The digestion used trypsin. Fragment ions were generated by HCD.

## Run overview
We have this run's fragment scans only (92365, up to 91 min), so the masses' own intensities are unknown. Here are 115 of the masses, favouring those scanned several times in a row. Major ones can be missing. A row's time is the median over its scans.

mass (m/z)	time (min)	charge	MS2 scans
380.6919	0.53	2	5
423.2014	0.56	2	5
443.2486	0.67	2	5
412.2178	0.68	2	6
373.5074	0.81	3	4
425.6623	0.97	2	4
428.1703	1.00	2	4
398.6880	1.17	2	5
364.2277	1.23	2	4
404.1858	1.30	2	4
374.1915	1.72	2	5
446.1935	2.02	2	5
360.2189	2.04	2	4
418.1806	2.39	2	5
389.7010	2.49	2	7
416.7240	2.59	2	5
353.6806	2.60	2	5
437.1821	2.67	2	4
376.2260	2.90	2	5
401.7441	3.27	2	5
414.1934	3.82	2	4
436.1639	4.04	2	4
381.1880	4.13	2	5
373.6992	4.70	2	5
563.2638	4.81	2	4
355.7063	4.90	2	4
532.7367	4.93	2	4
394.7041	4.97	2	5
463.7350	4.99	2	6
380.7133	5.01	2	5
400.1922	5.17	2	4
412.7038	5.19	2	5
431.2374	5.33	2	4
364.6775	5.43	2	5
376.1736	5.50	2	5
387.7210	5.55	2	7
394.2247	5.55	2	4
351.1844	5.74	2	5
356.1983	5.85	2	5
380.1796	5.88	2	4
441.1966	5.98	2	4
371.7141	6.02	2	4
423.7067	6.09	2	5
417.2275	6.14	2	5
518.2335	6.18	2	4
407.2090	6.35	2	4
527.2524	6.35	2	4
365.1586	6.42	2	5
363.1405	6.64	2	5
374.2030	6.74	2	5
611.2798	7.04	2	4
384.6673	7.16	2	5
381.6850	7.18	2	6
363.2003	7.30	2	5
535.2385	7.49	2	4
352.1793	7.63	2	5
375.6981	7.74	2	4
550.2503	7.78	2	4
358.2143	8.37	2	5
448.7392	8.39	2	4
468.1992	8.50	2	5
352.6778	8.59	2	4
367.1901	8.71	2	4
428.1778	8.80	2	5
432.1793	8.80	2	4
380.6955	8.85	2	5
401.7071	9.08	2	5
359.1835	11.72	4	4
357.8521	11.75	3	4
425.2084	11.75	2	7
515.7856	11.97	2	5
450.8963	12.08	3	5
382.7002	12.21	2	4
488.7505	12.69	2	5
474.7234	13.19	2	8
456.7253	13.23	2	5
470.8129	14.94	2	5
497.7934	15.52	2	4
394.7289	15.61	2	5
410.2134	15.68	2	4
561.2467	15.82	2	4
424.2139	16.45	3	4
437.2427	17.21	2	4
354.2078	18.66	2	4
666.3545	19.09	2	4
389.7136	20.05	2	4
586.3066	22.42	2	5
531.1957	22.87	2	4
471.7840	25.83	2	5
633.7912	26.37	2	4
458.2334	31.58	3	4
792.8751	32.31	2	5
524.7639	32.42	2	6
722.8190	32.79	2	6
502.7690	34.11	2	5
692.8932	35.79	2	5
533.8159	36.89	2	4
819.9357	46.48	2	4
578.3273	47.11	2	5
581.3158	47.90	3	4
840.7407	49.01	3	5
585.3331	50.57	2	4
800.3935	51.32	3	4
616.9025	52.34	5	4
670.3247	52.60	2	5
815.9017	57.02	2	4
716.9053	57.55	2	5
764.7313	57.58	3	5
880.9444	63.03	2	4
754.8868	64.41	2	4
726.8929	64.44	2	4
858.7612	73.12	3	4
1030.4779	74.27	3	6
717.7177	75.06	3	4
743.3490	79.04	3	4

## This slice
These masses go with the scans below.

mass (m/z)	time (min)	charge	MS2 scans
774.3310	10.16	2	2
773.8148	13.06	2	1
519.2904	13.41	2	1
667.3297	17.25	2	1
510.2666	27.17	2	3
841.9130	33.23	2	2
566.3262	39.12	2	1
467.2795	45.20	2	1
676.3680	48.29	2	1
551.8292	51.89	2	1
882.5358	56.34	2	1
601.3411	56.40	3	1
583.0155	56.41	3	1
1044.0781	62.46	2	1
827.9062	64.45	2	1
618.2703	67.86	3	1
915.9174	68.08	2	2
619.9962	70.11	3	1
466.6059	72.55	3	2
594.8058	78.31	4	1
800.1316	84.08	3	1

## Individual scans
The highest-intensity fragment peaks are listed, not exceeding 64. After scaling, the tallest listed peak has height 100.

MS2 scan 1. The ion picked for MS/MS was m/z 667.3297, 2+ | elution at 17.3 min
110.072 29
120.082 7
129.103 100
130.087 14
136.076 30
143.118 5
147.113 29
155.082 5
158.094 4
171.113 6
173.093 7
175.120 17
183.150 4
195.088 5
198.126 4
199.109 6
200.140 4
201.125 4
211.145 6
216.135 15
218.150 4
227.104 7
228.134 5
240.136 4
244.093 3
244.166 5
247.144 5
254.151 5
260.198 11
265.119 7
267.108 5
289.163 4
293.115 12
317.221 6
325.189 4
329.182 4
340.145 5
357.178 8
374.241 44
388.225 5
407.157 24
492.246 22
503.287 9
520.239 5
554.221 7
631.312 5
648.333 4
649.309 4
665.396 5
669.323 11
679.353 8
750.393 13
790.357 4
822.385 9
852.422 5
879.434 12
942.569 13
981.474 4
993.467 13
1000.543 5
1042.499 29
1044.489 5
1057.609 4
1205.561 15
Top candidate: KYYEAGYNAVR
Reliability: confident
Annotation: 136.076 immonium Y | 1042.499 y9+ | 175.120 y1+ | 1205.561 y10+ | 750.393 y7+ | 879.434 y8+ | 679.353 y6+ | 158.094 y1-NH3+

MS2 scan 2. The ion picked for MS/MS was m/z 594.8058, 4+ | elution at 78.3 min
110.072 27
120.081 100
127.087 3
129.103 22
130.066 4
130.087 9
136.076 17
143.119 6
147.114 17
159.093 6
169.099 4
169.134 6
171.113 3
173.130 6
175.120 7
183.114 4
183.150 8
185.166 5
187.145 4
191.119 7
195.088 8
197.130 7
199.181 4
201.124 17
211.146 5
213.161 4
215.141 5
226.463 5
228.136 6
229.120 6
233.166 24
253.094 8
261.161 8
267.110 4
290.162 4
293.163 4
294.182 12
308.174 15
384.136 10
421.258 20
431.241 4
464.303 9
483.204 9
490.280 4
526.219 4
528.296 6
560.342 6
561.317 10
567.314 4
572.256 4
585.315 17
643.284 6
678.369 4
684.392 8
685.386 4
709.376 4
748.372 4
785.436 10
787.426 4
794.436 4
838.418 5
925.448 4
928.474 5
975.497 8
Top candidate: no peptide assigned

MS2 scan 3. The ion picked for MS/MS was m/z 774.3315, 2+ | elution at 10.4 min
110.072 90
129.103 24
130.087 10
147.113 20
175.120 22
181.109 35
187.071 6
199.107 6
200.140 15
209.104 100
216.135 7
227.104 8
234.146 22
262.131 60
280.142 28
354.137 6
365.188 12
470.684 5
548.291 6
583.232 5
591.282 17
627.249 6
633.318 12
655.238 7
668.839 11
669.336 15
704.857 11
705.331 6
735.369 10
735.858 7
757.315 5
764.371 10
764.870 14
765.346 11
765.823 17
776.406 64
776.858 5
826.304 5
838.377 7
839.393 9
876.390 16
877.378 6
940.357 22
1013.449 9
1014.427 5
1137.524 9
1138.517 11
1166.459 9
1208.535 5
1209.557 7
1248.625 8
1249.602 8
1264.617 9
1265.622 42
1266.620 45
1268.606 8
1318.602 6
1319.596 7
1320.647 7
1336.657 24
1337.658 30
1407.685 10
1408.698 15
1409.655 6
Top candidate: QGGEYHGNNPEMSK
Reliability: confident
Annotation: 110.072 immonium H | 129.103 y1-H2O+ | 940.357 b9-NH3+ | 234.146 y2+ | 147.113 y1+ | 765.823 precursor-NH3++ | 591.282 y5+ | 876.390 y8+ | 365.188 y3+ | 130.087 y1-NH3+ | 1013.449 y9+ | 1166.459 b11-NH3+ | 216.135 y2-H2O+ | 705.331 y6+ | 470.684 b9-NH3++

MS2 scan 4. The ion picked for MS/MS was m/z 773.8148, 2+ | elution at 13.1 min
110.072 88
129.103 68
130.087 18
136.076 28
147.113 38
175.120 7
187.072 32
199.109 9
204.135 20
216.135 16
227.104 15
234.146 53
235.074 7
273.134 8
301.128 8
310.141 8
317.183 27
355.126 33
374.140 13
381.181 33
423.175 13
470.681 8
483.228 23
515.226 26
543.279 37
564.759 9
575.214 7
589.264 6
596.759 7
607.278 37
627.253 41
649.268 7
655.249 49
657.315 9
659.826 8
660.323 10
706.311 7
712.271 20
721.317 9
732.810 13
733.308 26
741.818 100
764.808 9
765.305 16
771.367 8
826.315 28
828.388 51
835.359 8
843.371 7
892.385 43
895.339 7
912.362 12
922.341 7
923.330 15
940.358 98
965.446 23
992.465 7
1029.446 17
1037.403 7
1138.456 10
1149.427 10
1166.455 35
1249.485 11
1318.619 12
Top candidate: (pyro)-QGGEYHGNNPEM(ox)SK
Reliability: confident
Annotation: 741.818 precursor-CH4SO++ | 940.358 b9+ | 110.072 immonium H | 129.103 y1-H2O+ | 234.146 y2+ | 828.388 y8-CH4SO+ | 655.249 b6+ | 892.385 y8+ | 627.253 a6+ | 147.113 y1+ | 543.279 y5-CH4SO+ | 607.278 y5+ | 1166.455 b11+ | 355.126 b4+ | 381.181 y3+ | 187.072 int. GE | 136.076 immonium Y | 826.315 b8+ | 317.183 y3-CH4SO+ | 515.226 y9++ | 483.228 y9-CH4SO++ | 965.446 y9-CH4SO+ | 712.271 b7+ | 130.087 y1-NH3+ | 1029.446 y9+ | 216.135 y2-H2O+ | 765.305 precursor-NH3++ | 923.330 b9-NH3+ | 227.104 int. PE | 423.175 int. HGNN | 374.140 int. PEM(ox) | 912.362 a9+ | 1249.485 b12-CH4SO+ | 1138.456 a11+ | 1149.427 b11-NH3+ | 764.808 precursor-H2O++ | 199.109 int. PE-CO | 721.317 y6+ | 564.759 y10-CH4SO++ | 835.359 y7+ | 301.128 int. YH | 273.134 int. YH-CO | 470.681 b9++ | 771.367 y7-CH4SO+ | 596.759 y10++ | 235.074 int. M(ox)S | 575.214 b11-NH3++ | 1037.403 b10+ | 922.341 b9-H2O+ | 589.264 y5-H2O+

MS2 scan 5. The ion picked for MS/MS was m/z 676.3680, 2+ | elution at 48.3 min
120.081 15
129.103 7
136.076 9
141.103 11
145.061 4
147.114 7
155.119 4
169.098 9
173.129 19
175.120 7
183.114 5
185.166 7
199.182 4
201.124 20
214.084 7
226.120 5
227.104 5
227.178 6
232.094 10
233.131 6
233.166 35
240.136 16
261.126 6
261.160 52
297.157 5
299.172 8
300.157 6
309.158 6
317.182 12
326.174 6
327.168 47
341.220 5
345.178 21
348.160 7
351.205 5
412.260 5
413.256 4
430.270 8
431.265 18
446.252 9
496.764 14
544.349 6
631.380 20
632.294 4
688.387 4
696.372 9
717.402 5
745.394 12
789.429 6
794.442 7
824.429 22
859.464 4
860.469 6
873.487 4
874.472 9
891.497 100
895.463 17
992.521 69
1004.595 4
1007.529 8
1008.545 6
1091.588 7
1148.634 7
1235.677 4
Top candidate: IFVPAGATLYSGR
Reliability: probable
Annotation: 992.521 y10+ | 261.160 b2+ | 233.166 a2+ | 824.429 y8+ | 895.463 y9+ | 120.081 immonium F | 496.764 y10++ | 696.372 y6+ | 136.076 immonium Y | 175.120 y1+ | 1091.588 y11+ | 226.120 int. PAG | 297.157 int. PAGA

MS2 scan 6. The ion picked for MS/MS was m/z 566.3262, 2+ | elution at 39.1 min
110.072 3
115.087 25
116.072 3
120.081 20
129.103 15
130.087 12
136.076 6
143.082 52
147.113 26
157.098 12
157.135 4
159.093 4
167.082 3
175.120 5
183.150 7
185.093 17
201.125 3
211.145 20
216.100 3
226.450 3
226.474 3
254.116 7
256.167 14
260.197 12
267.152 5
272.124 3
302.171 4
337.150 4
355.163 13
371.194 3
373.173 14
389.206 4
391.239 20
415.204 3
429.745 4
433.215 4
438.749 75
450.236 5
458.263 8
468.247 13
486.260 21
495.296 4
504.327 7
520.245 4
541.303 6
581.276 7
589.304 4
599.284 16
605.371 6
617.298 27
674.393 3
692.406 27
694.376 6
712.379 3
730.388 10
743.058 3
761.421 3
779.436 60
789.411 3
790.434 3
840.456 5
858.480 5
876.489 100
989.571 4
Top candidate: AALPSSTIMIK
Reliability: confident
Annotation: 876.489 y8+ | 438.749 y8++ | 779.436 y7+ | 143.082 b2+ | 617.298 int. PSSTIM | 692.406 y6+ | 147.113 y1+ | 115.087 a2+ | 486.260 int. PSSTI | 211.145 int. LP | 391.239 y3+ | 185.093 int. PS | 129.103 y1-H2O+ | 373.173 int. PSST | 256.167 b3+ | 157.098 int. PS-CO | 260.197 y2+ | 130.087 y1-NH3+ | 504.327 y4+ | 183.150 int. LP-CO | 254.116 int. PSS-H2O | 605.371 y5+ | 858.480 y8-H2O+ | 495.296 y9++ | 429.745 y8-H2O++ | 989.571 y9+ | 433.215 int. STIM | 302.171 int. STI | 389.206 int. SSTI | 272.124 int. PSS | 167.082 int. PS-H2O | 761.421 y7-H2O+ | 674.393 y6-H2O+

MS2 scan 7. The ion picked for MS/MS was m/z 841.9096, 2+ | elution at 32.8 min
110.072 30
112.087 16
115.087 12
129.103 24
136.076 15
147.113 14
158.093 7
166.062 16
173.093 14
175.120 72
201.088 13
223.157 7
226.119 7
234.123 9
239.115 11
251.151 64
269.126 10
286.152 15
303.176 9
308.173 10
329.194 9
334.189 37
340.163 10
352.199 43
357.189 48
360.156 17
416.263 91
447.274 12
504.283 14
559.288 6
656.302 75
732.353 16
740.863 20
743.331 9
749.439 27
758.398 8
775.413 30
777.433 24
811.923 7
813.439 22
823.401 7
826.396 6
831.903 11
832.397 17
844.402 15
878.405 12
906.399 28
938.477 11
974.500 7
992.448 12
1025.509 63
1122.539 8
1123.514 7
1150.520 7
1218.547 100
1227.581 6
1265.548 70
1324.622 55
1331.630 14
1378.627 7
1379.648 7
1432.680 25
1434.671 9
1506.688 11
Top candidate: LHTIPEAGNMDSLER
Reliability: confident
Annotation: 1218.547 y11+ | 175.120 y1+ | 251.151 b2+ | 352.199 b3+ | 334.189 b3-H2O+ | 110.072 immonium H | 1432.680 y13+ | 112.087 immonium R-NH3 | 286.152 y2-H2O+ | 504.283 y4+ | 1331.630 y12+ | 992.448 y9+ | 447.274 b4-H2O+ | 223.157 a2+ | 158.093 y1-NH3+

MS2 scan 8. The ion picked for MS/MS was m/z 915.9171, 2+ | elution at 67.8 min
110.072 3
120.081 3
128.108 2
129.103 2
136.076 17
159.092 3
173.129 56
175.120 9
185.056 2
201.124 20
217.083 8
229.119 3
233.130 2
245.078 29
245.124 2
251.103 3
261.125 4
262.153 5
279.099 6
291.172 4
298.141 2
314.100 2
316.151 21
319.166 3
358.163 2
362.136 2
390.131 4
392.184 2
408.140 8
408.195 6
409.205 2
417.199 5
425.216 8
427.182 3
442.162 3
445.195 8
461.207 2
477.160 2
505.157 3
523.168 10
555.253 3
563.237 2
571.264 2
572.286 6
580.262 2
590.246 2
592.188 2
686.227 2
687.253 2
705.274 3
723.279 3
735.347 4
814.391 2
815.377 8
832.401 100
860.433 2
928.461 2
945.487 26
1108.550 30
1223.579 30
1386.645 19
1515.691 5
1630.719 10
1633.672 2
Top candidate: SIDEYDYLPYFYSR
Reliability: confident
Annotation: 832.401 y6+ | 173.129 a2+ | 1223.579 y9+ | 1108.550 y8+ | 245.078 int. DE | 945.487 y7+ | 316.151 b3+ | 201.124 b2+ | 1386.645 y10+ | 136.076 immonium Y | 1630.719 y12+ | 523.168 int. DEYD | 175.120 y1+ | 425.216 y3+ | 445.195 b4+ | 815.377 y6-NH3+ | 408.140 int. DEY | 217.083 int. DE-CO | 572.286 y4+ | 408.195 int. PYF | 279.099 int. YD | 262.153 y2+ | 1515.691 y11+ | 417.199 a4+ | 261.125 int. PY | 390.131 int. DEY-H2O | 735.347 y5+ | 723.279 b6+ | 442.162 int. YDY | 427.182 b4-H2O+ | 229.119 int. ID | 705.274 b6-H2O+ | 120.081 immonium F | 555.253 y4-NH3+ | 251.103 int. YS | 298.141 b3-H2O+ | 358.163 int. IDE | 245.124 y2-NH3+ | 814.391 y6-H2O+ | 928.461 y7-NH3+ | 590.246 b5-H2O+ | 233.130 int. PY-CO | 392.184 int. DYL

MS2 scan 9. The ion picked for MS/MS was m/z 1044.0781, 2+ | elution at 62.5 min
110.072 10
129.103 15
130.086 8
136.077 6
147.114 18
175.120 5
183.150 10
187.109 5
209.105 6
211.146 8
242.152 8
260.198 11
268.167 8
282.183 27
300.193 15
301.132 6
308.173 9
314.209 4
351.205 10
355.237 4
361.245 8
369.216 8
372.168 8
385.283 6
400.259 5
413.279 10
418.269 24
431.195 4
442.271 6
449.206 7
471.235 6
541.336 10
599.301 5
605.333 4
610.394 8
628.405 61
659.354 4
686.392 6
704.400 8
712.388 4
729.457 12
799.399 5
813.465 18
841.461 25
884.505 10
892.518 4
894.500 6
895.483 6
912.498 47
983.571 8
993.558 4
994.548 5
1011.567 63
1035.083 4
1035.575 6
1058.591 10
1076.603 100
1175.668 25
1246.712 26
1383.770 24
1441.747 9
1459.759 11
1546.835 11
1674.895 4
Top candidate: VSLLQYHAVPSYTPIGTLK
Reliability: confident
Annotation: 1076.603 y10+ | 1011.567 b9+ | 628.405 y6+ | 912.498 b8+ | 282.183 b3-H2O+ | 1246.712 y12+ | 841.461 b7+ | 1175.668 y11+ | 1383.770 y13+ | 418.269 y4+ | 147.114 y1+ | 813.465 a7+ | 129.103 y1-H2O+ | 300.193 b3+ | 729.457 y7+ | 1546.835 y14+ | 260.198 y2+ | 1459.759 b13+ | 884.505 a8+ | 541.336 b5+ | 183.150 int. PI-CO | 413.279 b4+ | 1058.591 y10-H2O+ | 110.072 immonium H | 1441.747 b13-H2O+ | 308.173 int. HAV | 610.394 y6-H2O+ | 268.167 int. AVP | 372.168 int. YHA | 130.086 y1-NH3+ | 369.216 int. TPIG | 361.245 y3+ | 242.152 int. LQ | 983.571 a9+ | 211.146 int. PI | 704.400 b6+ | 449.206 int. PSYT | 136.077 immonium Y | 209.105 int. HA | 471.235 int. YHAV | 301.132 int. YH | 385.283 a4+ | 442.271 int. SLLQ | 1035.575 precursor-NH3++ | 894.500 y16++ | 686.392 b6-H2O+ | 400.259 y4-H2O+ | 187.109 b2+ | 994.548 y18++ | 993.558 b9-H2O+ | 1035.083 precursor-H2O++ | 355.237 int. LLQ | 892.518 y8+ | 1674.895 y15+ | 314.209 int. SLL

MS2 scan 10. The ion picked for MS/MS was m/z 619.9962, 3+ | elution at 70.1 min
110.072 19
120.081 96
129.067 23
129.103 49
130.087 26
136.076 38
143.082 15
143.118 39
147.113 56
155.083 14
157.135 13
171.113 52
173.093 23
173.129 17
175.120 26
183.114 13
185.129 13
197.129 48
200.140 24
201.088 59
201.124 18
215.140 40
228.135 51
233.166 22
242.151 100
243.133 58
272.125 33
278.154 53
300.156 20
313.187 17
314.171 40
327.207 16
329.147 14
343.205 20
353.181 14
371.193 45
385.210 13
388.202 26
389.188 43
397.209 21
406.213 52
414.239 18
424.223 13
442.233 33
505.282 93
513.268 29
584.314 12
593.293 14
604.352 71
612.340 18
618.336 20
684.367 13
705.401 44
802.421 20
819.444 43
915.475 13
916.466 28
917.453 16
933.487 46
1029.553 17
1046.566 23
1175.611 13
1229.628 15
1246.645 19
Top candidate: GALEAAVAELNNTVVQMK
Reliability: confident
Annotation: 242.151 b3+ | 505.282 y4+ | 604.352 y5+ | 201.088 int. EA | 243.133 int. LE | 147.113 y1+ | 278.154 y2+ | 171.113 int. AV | 406.213 y3+ | 228.135 int. LN | 129.103 y1-H2O+ | 933.487 y8+ | 371.193 b4+ | 705.401 y6+ | 389.188 y3-NH3+ | 819.444 y7+ | 215.140 int. LE-CO | 314.171 int. ALE | 143.118 int. AV-CO | 272.125 int. EAA | 442.233 b5+ | 513.268 b6+ | 916.466 y8-NH3+ | 130.087 y1-NH3+ | 388.202 y3-H2O+ | 200.140 int. LN-CO | 1046.566 y9+ | 129.067 b2+ | 173.093 int. EA-CO | 802.421 y7-NH3+ | 300.156 int. VAE | 1246.645 y11+ | 612.340 b7+ | 201.124 int. TV | 414.239 a5+ | 173.129 int. TV-CO | 313.187 int. AAVA | 1029.553 y9-NH3+ | 1229.628 y11-NH3+ | 143.082 int. AA | 353.181 b4-H2O+ | 157.135 int. AL-CO | 915.475 y8-H2O+ | 424.223 b5-H2O+ | 385.210 int. ALEA | 183.114 int. TV-H2O | 1175.611 y10+ | 185.129 int. AL

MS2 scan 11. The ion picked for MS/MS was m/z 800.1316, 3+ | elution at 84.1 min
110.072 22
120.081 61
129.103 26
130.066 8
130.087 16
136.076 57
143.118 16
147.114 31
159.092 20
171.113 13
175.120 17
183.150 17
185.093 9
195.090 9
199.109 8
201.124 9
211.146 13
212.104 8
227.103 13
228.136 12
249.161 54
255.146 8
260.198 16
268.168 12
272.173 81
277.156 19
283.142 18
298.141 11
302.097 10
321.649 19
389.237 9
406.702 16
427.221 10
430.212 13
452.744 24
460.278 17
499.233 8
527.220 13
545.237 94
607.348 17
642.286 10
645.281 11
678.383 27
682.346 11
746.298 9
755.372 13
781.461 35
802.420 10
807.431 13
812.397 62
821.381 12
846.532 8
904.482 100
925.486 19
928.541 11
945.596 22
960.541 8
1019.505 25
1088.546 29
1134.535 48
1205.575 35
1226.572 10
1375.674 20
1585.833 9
Top candidate: LNVGVLHLVPSLEVFPLLADPR
Reliability: likely
Annotation: 272.173 y2+ | 120.081 immonium F | 781.461 y7+ | 110.072 immonium H | 945.596 b9+ | 277.156 y5-H2O++ | 607.348 int. PLLADP | 175.120 y1+ | 228.136 b2+ | 928.541 y8+ | 427.221 int. PSLE | 846.532 b8+ | 255.146 y2-NH3+

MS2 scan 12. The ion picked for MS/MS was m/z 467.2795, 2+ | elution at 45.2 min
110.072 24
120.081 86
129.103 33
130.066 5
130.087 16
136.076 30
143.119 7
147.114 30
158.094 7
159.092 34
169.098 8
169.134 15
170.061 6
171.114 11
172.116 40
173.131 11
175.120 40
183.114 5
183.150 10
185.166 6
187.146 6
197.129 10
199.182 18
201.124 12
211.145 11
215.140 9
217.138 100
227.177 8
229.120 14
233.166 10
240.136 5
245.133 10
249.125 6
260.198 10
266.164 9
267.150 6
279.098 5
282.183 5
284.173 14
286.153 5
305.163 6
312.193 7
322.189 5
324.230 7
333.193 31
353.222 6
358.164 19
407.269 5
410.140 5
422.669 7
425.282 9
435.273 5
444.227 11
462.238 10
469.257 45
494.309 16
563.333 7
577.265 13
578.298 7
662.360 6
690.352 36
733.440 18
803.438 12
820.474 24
Top candidate: ISGLQIFR
Reliability: confident
Annotation: 120.081 immonium F | 175.120 y1+ | 820.474 y7+ | 733.440 y6+ | 201.124 b2+ | 803.438 y7-NH3+ | 173.131 a2+ | 158.094 y1-NH3+ | 563.333 y4+ | 353.222 b4-H2O+ | 305.163 y2-NH3+ | 435.273 y3+ | 322.189 y2+ | 183.114 b2-H2O+ | 240.136 b3-H2O+

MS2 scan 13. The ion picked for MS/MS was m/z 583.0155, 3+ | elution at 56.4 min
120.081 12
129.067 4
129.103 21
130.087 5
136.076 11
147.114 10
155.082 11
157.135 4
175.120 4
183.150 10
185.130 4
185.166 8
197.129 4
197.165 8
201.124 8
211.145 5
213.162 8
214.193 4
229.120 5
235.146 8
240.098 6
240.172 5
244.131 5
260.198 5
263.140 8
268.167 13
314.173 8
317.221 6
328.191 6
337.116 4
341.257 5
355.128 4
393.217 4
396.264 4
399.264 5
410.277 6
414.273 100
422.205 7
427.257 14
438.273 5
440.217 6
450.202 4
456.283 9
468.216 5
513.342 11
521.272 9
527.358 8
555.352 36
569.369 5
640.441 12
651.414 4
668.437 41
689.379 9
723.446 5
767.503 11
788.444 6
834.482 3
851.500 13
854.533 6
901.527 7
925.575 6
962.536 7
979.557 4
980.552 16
Top candidate: KIVDVLVEQN(-nh3)IVPGIK
Reliability: likely
Could also be: KIVDVLVEQ(-nh3)NIVPGIK (unlikely)
Localization is not certain.
Annotation for the first candidate: 414.273 y4+ | 668.437 b6+ | 555.352 b5+ | 129.103 y1-H2O+ | 980.552 y9+ | 427.257 int. IVDV | 268.167 int. PGI | 851.500 y8+ | 640.441 a6+ | 155.082 int. PG | 767.503 b7+ | 513.342 y5+ | 147.114 y1+ | 456.283 b4+ | 185.166 int. IV-CO | 527.358 a5+ | 314.173 int. VDV | 201.124 int. VE-CO | 213.162 int. IV | 962.536 y9-H2O+ | 317.221 y3+ | 328.191 int. IVD | 341.257 b3+ | 229.120 int. VE | 260.198 y2+ | 130.087 y1-NH3+ | 438.273 b4-H2O+ | 723.446 y7+ | 355.128 int. EQN(-nh3) | 337.116 int. EQN(-nh3)-H2O | 396.264 y4-H2O+ | 197.129 int. VP | 651.414 b6-NH3+ | 214.193 a2+ | 834.482 y8-NH3+

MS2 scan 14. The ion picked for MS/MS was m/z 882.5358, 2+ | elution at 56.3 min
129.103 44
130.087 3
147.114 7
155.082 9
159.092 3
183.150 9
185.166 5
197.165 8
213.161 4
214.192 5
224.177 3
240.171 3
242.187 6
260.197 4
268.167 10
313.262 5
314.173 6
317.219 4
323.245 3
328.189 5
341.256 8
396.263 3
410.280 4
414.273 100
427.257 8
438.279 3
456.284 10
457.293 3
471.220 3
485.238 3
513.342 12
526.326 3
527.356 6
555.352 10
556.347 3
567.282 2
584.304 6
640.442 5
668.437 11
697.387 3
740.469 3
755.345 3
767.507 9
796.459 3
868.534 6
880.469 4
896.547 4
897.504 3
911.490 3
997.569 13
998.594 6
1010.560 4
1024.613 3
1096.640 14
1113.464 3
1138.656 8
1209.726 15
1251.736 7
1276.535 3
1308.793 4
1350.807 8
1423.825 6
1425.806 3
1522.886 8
Top candidate: KIVDVLVEQNIVPGIK
Reliability: confident
Annotation: 414.273 y4+ | 129.103 y1-H2O+ | 1209.726 y11+ | 1096.640 y10+ | 997.569 y9+ | 513.342 y5+ | 668.437 b6+ | 555.352 b5+ | 456.284 b4+ | 268.167 int. PGI | 155.082 int. PG | 767.507 b7+ | 1350.807 b12+ | 1522.886 y14+ | 427.257 int. IVDV | 1138.656 b10+ | 341.256 b3+ | 1251.736 b11+ | 147.114 y1+ | 527.356 a5+ | 1423.825 y13+ | 868.534 y8+ | 242.187 b2+ | 314.173 int. VDV | 313.262 a3+ | 214.192 a2+ | 185.166 int. IV-CO | 328.189 int. IVD | 640.442 a6+ | 1308.793 y12+ | 896.547 b8+ | 317.219 y3+ | 260.197 y2+ | 213.161 int. IV | 485.238 int. EQNI | 323.245 b3-H2O+ | 740.469 y7+ | 224.177 b2-H2O+ | 396.263 y4-H2O+ | 1024.613 b9+ | 130.087 y1-NH3+ | 471.220 int. VEQN

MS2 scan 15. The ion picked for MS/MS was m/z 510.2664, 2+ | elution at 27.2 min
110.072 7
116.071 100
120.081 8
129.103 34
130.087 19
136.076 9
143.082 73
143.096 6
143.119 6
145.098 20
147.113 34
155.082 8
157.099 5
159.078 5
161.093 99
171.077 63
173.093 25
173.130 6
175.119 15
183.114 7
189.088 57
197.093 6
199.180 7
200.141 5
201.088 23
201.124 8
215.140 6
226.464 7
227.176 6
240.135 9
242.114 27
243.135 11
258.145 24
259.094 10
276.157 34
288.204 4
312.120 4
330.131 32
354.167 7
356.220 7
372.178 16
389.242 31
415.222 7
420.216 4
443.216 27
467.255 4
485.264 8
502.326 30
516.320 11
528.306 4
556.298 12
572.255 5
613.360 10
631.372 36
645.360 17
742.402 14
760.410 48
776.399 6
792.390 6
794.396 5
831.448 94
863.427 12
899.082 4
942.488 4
Top candidate: STAEELLEK
Reliability: confident
Annotation: 161.093 a2+ | 831.448 y7+ | 171.077 b2-H2O+ | 189.088 b2+ | 760.410 y6+ | 631.372 y5+ | 147.113 y1+ | 129.103 y1-H2O+ | 276.157 y2+ | 330.131 int. AEE | 389.242 y3+ | 502.326 y4+ | 242.114 b3-H2O+ | 443.216 int. AEEL | 173.093 int. TA | 258.145 y2-H2O+ | 201.088 int. AE | 145.098 int. TA-CO | 130.087 y1-NH3+ | 372.178 int. EEL | 742.402 y6-H2O+ | 243.135 int. EL | 259.094 int. EE | 613.360 y5-H2O+ | 155.082 int. TA-H2O | 485.264 int. EELL | 356.220 int. ELL | 354.167 int. EEL-H2O | 199.180 int. LL-CO | 227.176 int. LL | 215.140 int. EL-CO | 312.120 int. AEE-H2O

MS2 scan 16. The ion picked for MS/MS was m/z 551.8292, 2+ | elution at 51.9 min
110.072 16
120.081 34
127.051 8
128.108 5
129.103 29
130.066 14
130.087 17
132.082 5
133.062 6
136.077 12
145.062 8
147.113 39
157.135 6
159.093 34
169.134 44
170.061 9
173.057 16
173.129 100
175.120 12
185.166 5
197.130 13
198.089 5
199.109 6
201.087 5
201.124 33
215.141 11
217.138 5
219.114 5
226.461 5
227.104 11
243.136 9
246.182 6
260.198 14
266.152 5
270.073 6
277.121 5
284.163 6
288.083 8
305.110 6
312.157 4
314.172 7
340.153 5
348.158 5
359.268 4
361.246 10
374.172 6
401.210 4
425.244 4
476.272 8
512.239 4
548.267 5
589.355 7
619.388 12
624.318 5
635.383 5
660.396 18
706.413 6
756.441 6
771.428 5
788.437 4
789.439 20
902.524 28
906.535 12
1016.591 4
Top candidate: PVSIAFEVIK
Reliability: confident
Annotation: 169.134 a2+ | 147.113 y1+ | 120.081 immonium F | 129.103 y1-H2O+ | 130.087 y1-NH3+ | 260.198 y2+ | 197.130 b2+ | 906.535 y8+ | 706.413 y6+ | 284.163 b3+ | 348.158 int. AFE | 635.383 y5+ | 266.152 b3-H2O+ | 359.268 y3+

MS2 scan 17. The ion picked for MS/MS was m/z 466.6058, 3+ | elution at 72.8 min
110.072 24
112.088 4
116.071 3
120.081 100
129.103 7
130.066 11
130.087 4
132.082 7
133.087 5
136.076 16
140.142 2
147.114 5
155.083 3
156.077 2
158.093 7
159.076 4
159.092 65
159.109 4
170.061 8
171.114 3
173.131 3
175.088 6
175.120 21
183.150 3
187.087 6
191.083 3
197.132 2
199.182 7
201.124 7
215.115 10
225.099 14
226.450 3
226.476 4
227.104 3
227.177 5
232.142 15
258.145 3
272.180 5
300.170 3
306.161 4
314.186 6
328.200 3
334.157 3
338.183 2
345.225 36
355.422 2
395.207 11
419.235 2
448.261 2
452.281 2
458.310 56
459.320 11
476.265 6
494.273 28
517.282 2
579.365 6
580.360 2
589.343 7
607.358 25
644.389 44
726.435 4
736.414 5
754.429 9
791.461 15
Top candidate: HSIGVLFWLLGR
Reliability: confident
Annotation: 120.081 immonium F | 159.092 immonium W | 458.310 y4+ | 644.389 y5+ | 345.225 y3+ | 494.273 b5+ | 607.358 b6+ | 110.072 immonium H | 175.120 y1+ | 791.461 y6+ | 232.142 y2+ | 225.099 b2+ | 395.207 b4+ | 215.115 y2-NH3+ | 754.429 b7+ | 589.343 b6-H2O+ | 158.093 y1-NH3+ | 199.182 int. LL-CO | 201.124 int. SI | 314.186 y5-NH3++ | 476.265 b5-H2O+ | 579.365 a6+ | 227.177 int. LL | 736.414 b7-H2O+ | 306.161 int. FW-CO | 112.088 immonium R-NH3 | 726.435 a7+ | 171.114 int. IG | 258.145 int. SIG | 334.157 int. FW | 328.200 y3-NH3+ | 300.170 int. WL | 173.131 int. SI-CO | 338.183 b3+

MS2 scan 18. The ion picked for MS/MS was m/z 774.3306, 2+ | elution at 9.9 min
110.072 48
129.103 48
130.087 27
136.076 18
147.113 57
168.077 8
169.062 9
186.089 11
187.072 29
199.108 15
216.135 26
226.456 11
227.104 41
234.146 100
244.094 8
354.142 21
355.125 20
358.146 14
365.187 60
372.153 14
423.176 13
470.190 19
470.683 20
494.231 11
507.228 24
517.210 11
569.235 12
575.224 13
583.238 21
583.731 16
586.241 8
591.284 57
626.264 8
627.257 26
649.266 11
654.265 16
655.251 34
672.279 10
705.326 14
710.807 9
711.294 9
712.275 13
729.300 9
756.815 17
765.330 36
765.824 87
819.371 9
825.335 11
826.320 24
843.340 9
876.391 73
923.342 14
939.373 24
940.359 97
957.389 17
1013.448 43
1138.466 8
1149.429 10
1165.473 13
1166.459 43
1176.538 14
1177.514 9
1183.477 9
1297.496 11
The same precursor as scan 3 and at about the same time. The peaks in common include that scan's y1+, y2+, y3+, y5+, y6+, y8+ and y9+.
Top candidate: QGGEYHGNNPEMSK
Reliability: confident
Annotation: 234.146 y2+ | 940.359 b9-NH3+ | 765.824 precursor-NH3++ | 876.391 y8+ | 365.187 y3+ | 591.284 y5+ | 147.113 y1+ | 129.103 y1-H2O+ | 110.072 immonium H | 1013.448 y9+ | 1166.459 b11-NH3+ | 227.104 int. PE | 765.330 precursor-H2O++ | 655.251 b6-NH3+ | 187.072 int. GE | 130.087 y1-NH3+ | 216.135 y2-H2O+ | 939.373 b9-H2O+ | 507.228 y9++ | 826.320 b8-NH3+ | 583.238 b11-H2O++ | 354.142 b4-H2O+ | 355.125 b4-NH3+ | 470.683 b9-NH3++ | 470.190 b9-H2O++ | 136.076 immonium Y | 957.389 b9+ | 583.731 b11-NH3++ | 654.265 b6-H2O+ | 199.108 int. PE-CO | 705.326 y6+ | 372.153 b4+ | 358.146 int. PEM | 1165.473 b11-H2O+ | 712.275 b7-NH3+ | 423.176 int. HGNN | 1297.496 b12-NH3+ | 825.335 b8-H2O+ | 494.231 y4+ | 186.089 b2+ | 517.210 b5-H2O+ | 672.279 b6+ | 711.294 b7-H2O+ | 169.062 b2-NH3+ | 819.371 y7+ | 729.300 b7+ | 843.340 b8+ | 1183.477 b11+ | 168.077 b2-H2O+ | 244.094 int. GGE

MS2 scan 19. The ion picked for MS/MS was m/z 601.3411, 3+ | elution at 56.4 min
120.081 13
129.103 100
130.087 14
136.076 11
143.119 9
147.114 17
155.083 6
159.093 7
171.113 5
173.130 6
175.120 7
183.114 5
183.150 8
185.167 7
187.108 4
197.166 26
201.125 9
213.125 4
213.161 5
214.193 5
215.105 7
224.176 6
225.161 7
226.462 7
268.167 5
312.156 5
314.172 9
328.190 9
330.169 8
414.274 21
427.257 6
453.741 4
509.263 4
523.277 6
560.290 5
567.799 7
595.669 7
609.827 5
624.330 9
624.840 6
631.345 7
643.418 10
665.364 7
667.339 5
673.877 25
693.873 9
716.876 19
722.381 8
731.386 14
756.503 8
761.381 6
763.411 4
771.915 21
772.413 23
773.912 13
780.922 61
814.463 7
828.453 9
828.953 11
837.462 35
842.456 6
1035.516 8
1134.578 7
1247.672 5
Compared with scan 14, the neutral mass is about 37.94 Da heavier. The peaks in common include scan 14's y1+ and y4+. Shifted by that mass: scan 14's y9+ to 1035.516, y10+ to 1134.578, y11+ to 1247.672.
Top candidate: KIVDVLVEQNIVPGIK and a calcium ion in place of two protons (+37.947 Da), position not fixed by the fragments
Reliability: probable
Annotation: 129.103 y1-H2O+ | 780.922 y14++ | 837.462 y15++ | 673.877 y12++ | 772.413 y14-NH3++ | 414.274 y4+ | 771.915 b14++ | 147.114 y1+ | 130.087 y1-NH3+ | 731.386 y13++ | 828.953 y15-NH3++ | 143.119 int. GI-CO | 624.330 y11++ | 328.190 int. IVD | 828.453 b15++ | 314.172 int. VDV | 1035.516 y9+ | 722.381 y13-H2O++ | 185.167 int. IV-CO | 1134.578 y10+ | 215.105 int. VD | 225.161 b2-NH3+ | 595.669 precursor-NH3+++ | 567.799 y10++ | 665.364 y12-NH3++ | 224.176 b2-H2O+ | 427.257 int. IVDV | 155.083 int. PG | 171.113 int. GI | 214.193 a2+ | 213.161 int. IV | 1247.672 y11+ | 268.167 int. PGI | 763.411 b14-NH3++ | 187.108 int. VD-CO | 509.263 y9-H2O++

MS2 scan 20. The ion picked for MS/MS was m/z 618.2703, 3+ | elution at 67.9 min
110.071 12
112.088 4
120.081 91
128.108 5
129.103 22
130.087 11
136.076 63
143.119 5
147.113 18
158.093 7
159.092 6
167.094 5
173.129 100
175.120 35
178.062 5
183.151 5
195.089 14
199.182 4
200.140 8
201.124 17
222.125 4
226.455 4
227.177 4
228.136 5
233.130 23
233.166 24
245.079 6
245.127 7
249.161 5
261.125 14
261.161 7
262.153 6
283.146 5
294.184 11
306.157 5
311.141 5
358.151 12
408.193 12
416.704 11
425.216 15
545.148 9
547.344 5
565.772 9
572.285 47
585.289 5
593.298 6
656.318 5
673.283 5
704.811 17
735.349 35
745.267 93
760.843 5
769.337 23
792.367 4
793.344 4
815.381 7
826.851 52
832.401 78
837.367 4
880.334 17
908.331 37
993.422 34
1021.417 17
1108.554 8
Compared with scan 8, the neutral mass is about 21.97 Da heavier. Recurring here: scan 8's b2+, y1+, y2+, y3+, y4+, y5+, y6+ and y8+.
Top candidate: SIDEYDYLPYFYSR with a sodium ion in place of a proton (+21.982 Da) (unlocalised)
Reliability: probable
Annotation: 173.129 a2+ | 745.267 b6+ | 120.081 immonium F | 832.401 y6+ | 136.076 immonium Y | 826.851 y12++ | 572.285 y4+ | 908.331 b7+ | 735.349 y5+ | 175.120 y1+ | 993.422 a8+ | 769.337 y11++ | 233.130 int. PY-CO | 1021.417 b8+ | 201.124 b2+ | 880.334 a7+ | 704.811 y10++ | 425.216 y3+ | 261.125 int. PY | 408.193 y3-NH3+ | 416.704 y6++ | 545.148 int. DEYD(na) | 1108.554 y8+ | 158.093 y1-NH3+ | 815.381 y6-NH3+ | 245.127 y2-NH3+ | 245.079 int. DE | 262.153 y2+ | 283.146 int. YF-CO | 311.141 int. YF | 112.088 immonium R-NH3

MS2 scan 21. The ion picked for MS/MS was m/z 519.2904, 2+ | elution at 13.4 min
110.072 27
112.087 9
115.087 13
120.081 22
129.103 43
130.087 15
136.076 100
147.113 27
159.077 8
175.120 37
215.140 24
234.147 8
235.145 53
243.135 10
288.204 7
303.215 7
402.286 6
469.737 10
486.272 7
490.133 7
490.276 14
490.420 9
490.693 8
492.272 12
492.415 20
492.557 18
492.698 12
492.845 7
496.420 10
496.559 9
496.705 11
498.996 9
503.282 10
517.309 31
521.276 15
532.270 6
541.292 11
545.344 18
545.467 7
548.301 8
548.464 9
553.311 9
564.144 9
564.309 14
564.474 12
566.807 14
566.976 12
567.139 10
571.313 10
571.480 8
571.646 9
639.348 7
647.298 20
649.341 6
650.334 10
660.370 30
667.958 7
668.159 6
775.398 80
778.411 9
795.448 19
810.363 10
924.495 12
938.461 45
Top candidate: IEGVNHLQK
Reliability: likely
Annotation: 129.103 y1-H2O+ | 147.113 y1+ | 110.072 immonium H | 215.140 a2+ | 795.448 y7+ | 130.087 y1-NH3+ | 924.495 y8+ | 243.135 b2+ | 650.334 b6+ | 778.411 y7-NH3+ | 639.348 y5+

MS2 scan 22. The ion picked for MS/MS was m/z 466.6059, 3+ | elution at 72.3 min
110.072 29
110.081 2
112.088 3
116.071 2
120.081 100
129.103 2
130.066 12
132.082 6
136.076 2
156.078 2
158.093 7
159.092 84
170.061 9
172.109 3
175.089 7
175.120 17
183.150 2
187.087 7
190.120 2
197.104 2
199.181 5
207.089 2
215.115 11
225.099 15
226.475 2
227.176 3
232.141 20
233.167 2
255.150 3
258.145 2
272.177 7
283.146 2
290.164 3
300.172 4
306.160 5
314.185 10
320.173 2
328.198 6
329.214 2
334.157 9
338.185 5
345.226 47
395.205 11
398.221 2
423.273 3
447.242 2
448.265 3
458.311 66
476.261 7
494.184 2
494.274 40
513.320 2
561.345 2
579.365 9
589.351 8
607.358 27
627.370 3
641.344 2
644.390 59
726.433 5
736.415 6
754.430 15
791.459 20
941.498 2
Same precursor as scan 17. Recurring here: scan 17's b6+, b7+, y1+, y2+, y3+, y4+, y5+ and y6+.
Top candidate: HSIGVLFWLLGR
Reliability: confident
Annotation: 120.081 immonium F | 159.092 immonium W | 458.311 y4+ | 644.390 y5+ | 345.226 y3+ | 494.274 b5+ | 110.072 immonium H | 607.358 b6+ | 232.141 y2+ | 791.459 y6+ | 175.120 y1+ | 225.099 b2+ | 754.430 b7+ | 395.205 b4+ | 215.115 y2-NH3+ | 314.185 y5-NH3++ | 579.365 a6+ | 334.157 int. FW | 589.351 b6-H2O+ | 476.261 b5-H2O+ | 158.093 y1-NH3+ | 272.177 int. WL-CO | 328.198 y3-NH3+ | 736.415 b7-H2O+ | 199.181 int. LL-CO | 306.160 int. FW-CO | 338.185 b3+ | 726.433 a7+ | 300.172 int. WL | 112.088 immonium R-NH3 | 227.176 int. LL | 197.104 a2+ | 258.145 int. SIG | 320.173 b3-H2O+ | 207.089 b2-H2O+ | 447.242 int. LFW

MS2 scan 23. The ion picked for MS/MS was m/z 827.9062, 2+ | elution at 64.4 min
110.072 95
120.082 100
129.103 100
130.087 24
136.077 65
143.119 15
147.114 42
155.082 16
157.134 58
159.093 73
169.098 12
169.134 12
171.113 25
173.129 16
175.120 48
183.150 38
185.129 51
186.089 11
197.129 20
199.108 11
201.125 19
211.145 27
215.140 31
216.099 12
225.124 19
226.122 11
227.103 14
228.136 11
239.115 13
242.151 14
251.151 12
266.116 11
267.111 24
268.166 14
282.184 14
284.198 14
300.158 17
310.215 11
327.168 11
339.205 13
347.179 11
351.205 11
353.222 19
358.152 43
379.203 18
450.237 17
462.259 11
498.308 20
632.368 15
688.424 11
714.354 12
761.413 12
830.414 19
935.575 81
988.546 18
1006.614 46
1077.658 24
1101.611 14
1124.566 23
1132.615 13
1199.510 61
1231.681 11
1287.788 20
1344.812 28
Top candidate: no peptide assigned

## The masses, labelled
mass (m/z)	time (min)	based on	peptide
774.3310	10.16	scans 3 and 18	QGGEYHGNNPEMSK
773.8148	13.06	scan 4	(pyro)-QGGEYHGNNPEM(ox)SK
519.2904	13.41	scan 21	IEGVNHLQK (uncertain)
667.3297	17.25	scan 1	KYYEAGYNAVR
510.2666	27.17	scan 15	STAEELLEK
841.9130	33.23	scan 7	LHTIPEAGNMDSLER
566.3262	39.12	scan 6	AALPSSTIMIK
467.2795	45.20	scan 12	ISGLQIFR
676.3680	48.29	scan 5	IFVPAGATLYSGR
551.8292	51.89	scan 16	PVSIAFEVIK
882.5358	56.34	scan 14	KIVDVLVEQNIVPGIK
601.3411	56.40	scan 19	KIVDVLVEQNIVPGIK with a calcium ion in place of two protons (+37.947 Da); the site is not settled
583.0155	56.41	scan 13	KIVDVLVEQN(-nh3)IVPGIK (uncertain)
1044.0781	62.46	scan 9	VSLLQYHAVPSYTPIGTLK
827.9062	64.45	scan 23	not assigned
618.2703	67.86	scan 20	SIDEYDYLPYFYSR with a sodium ion in place of a proton (+21.982 Da) (unlocalised)
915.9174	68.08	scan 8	SIDEYDYLPYFYSR
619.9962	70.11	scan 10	GALEAAVAELNNTVVQMK
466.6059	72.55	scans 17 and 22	HSIGVLFWLLGR
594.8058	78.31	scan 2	not assigned
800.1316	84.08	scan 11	LNVGVLHLVPSLEVFPLLADPR (uncertain)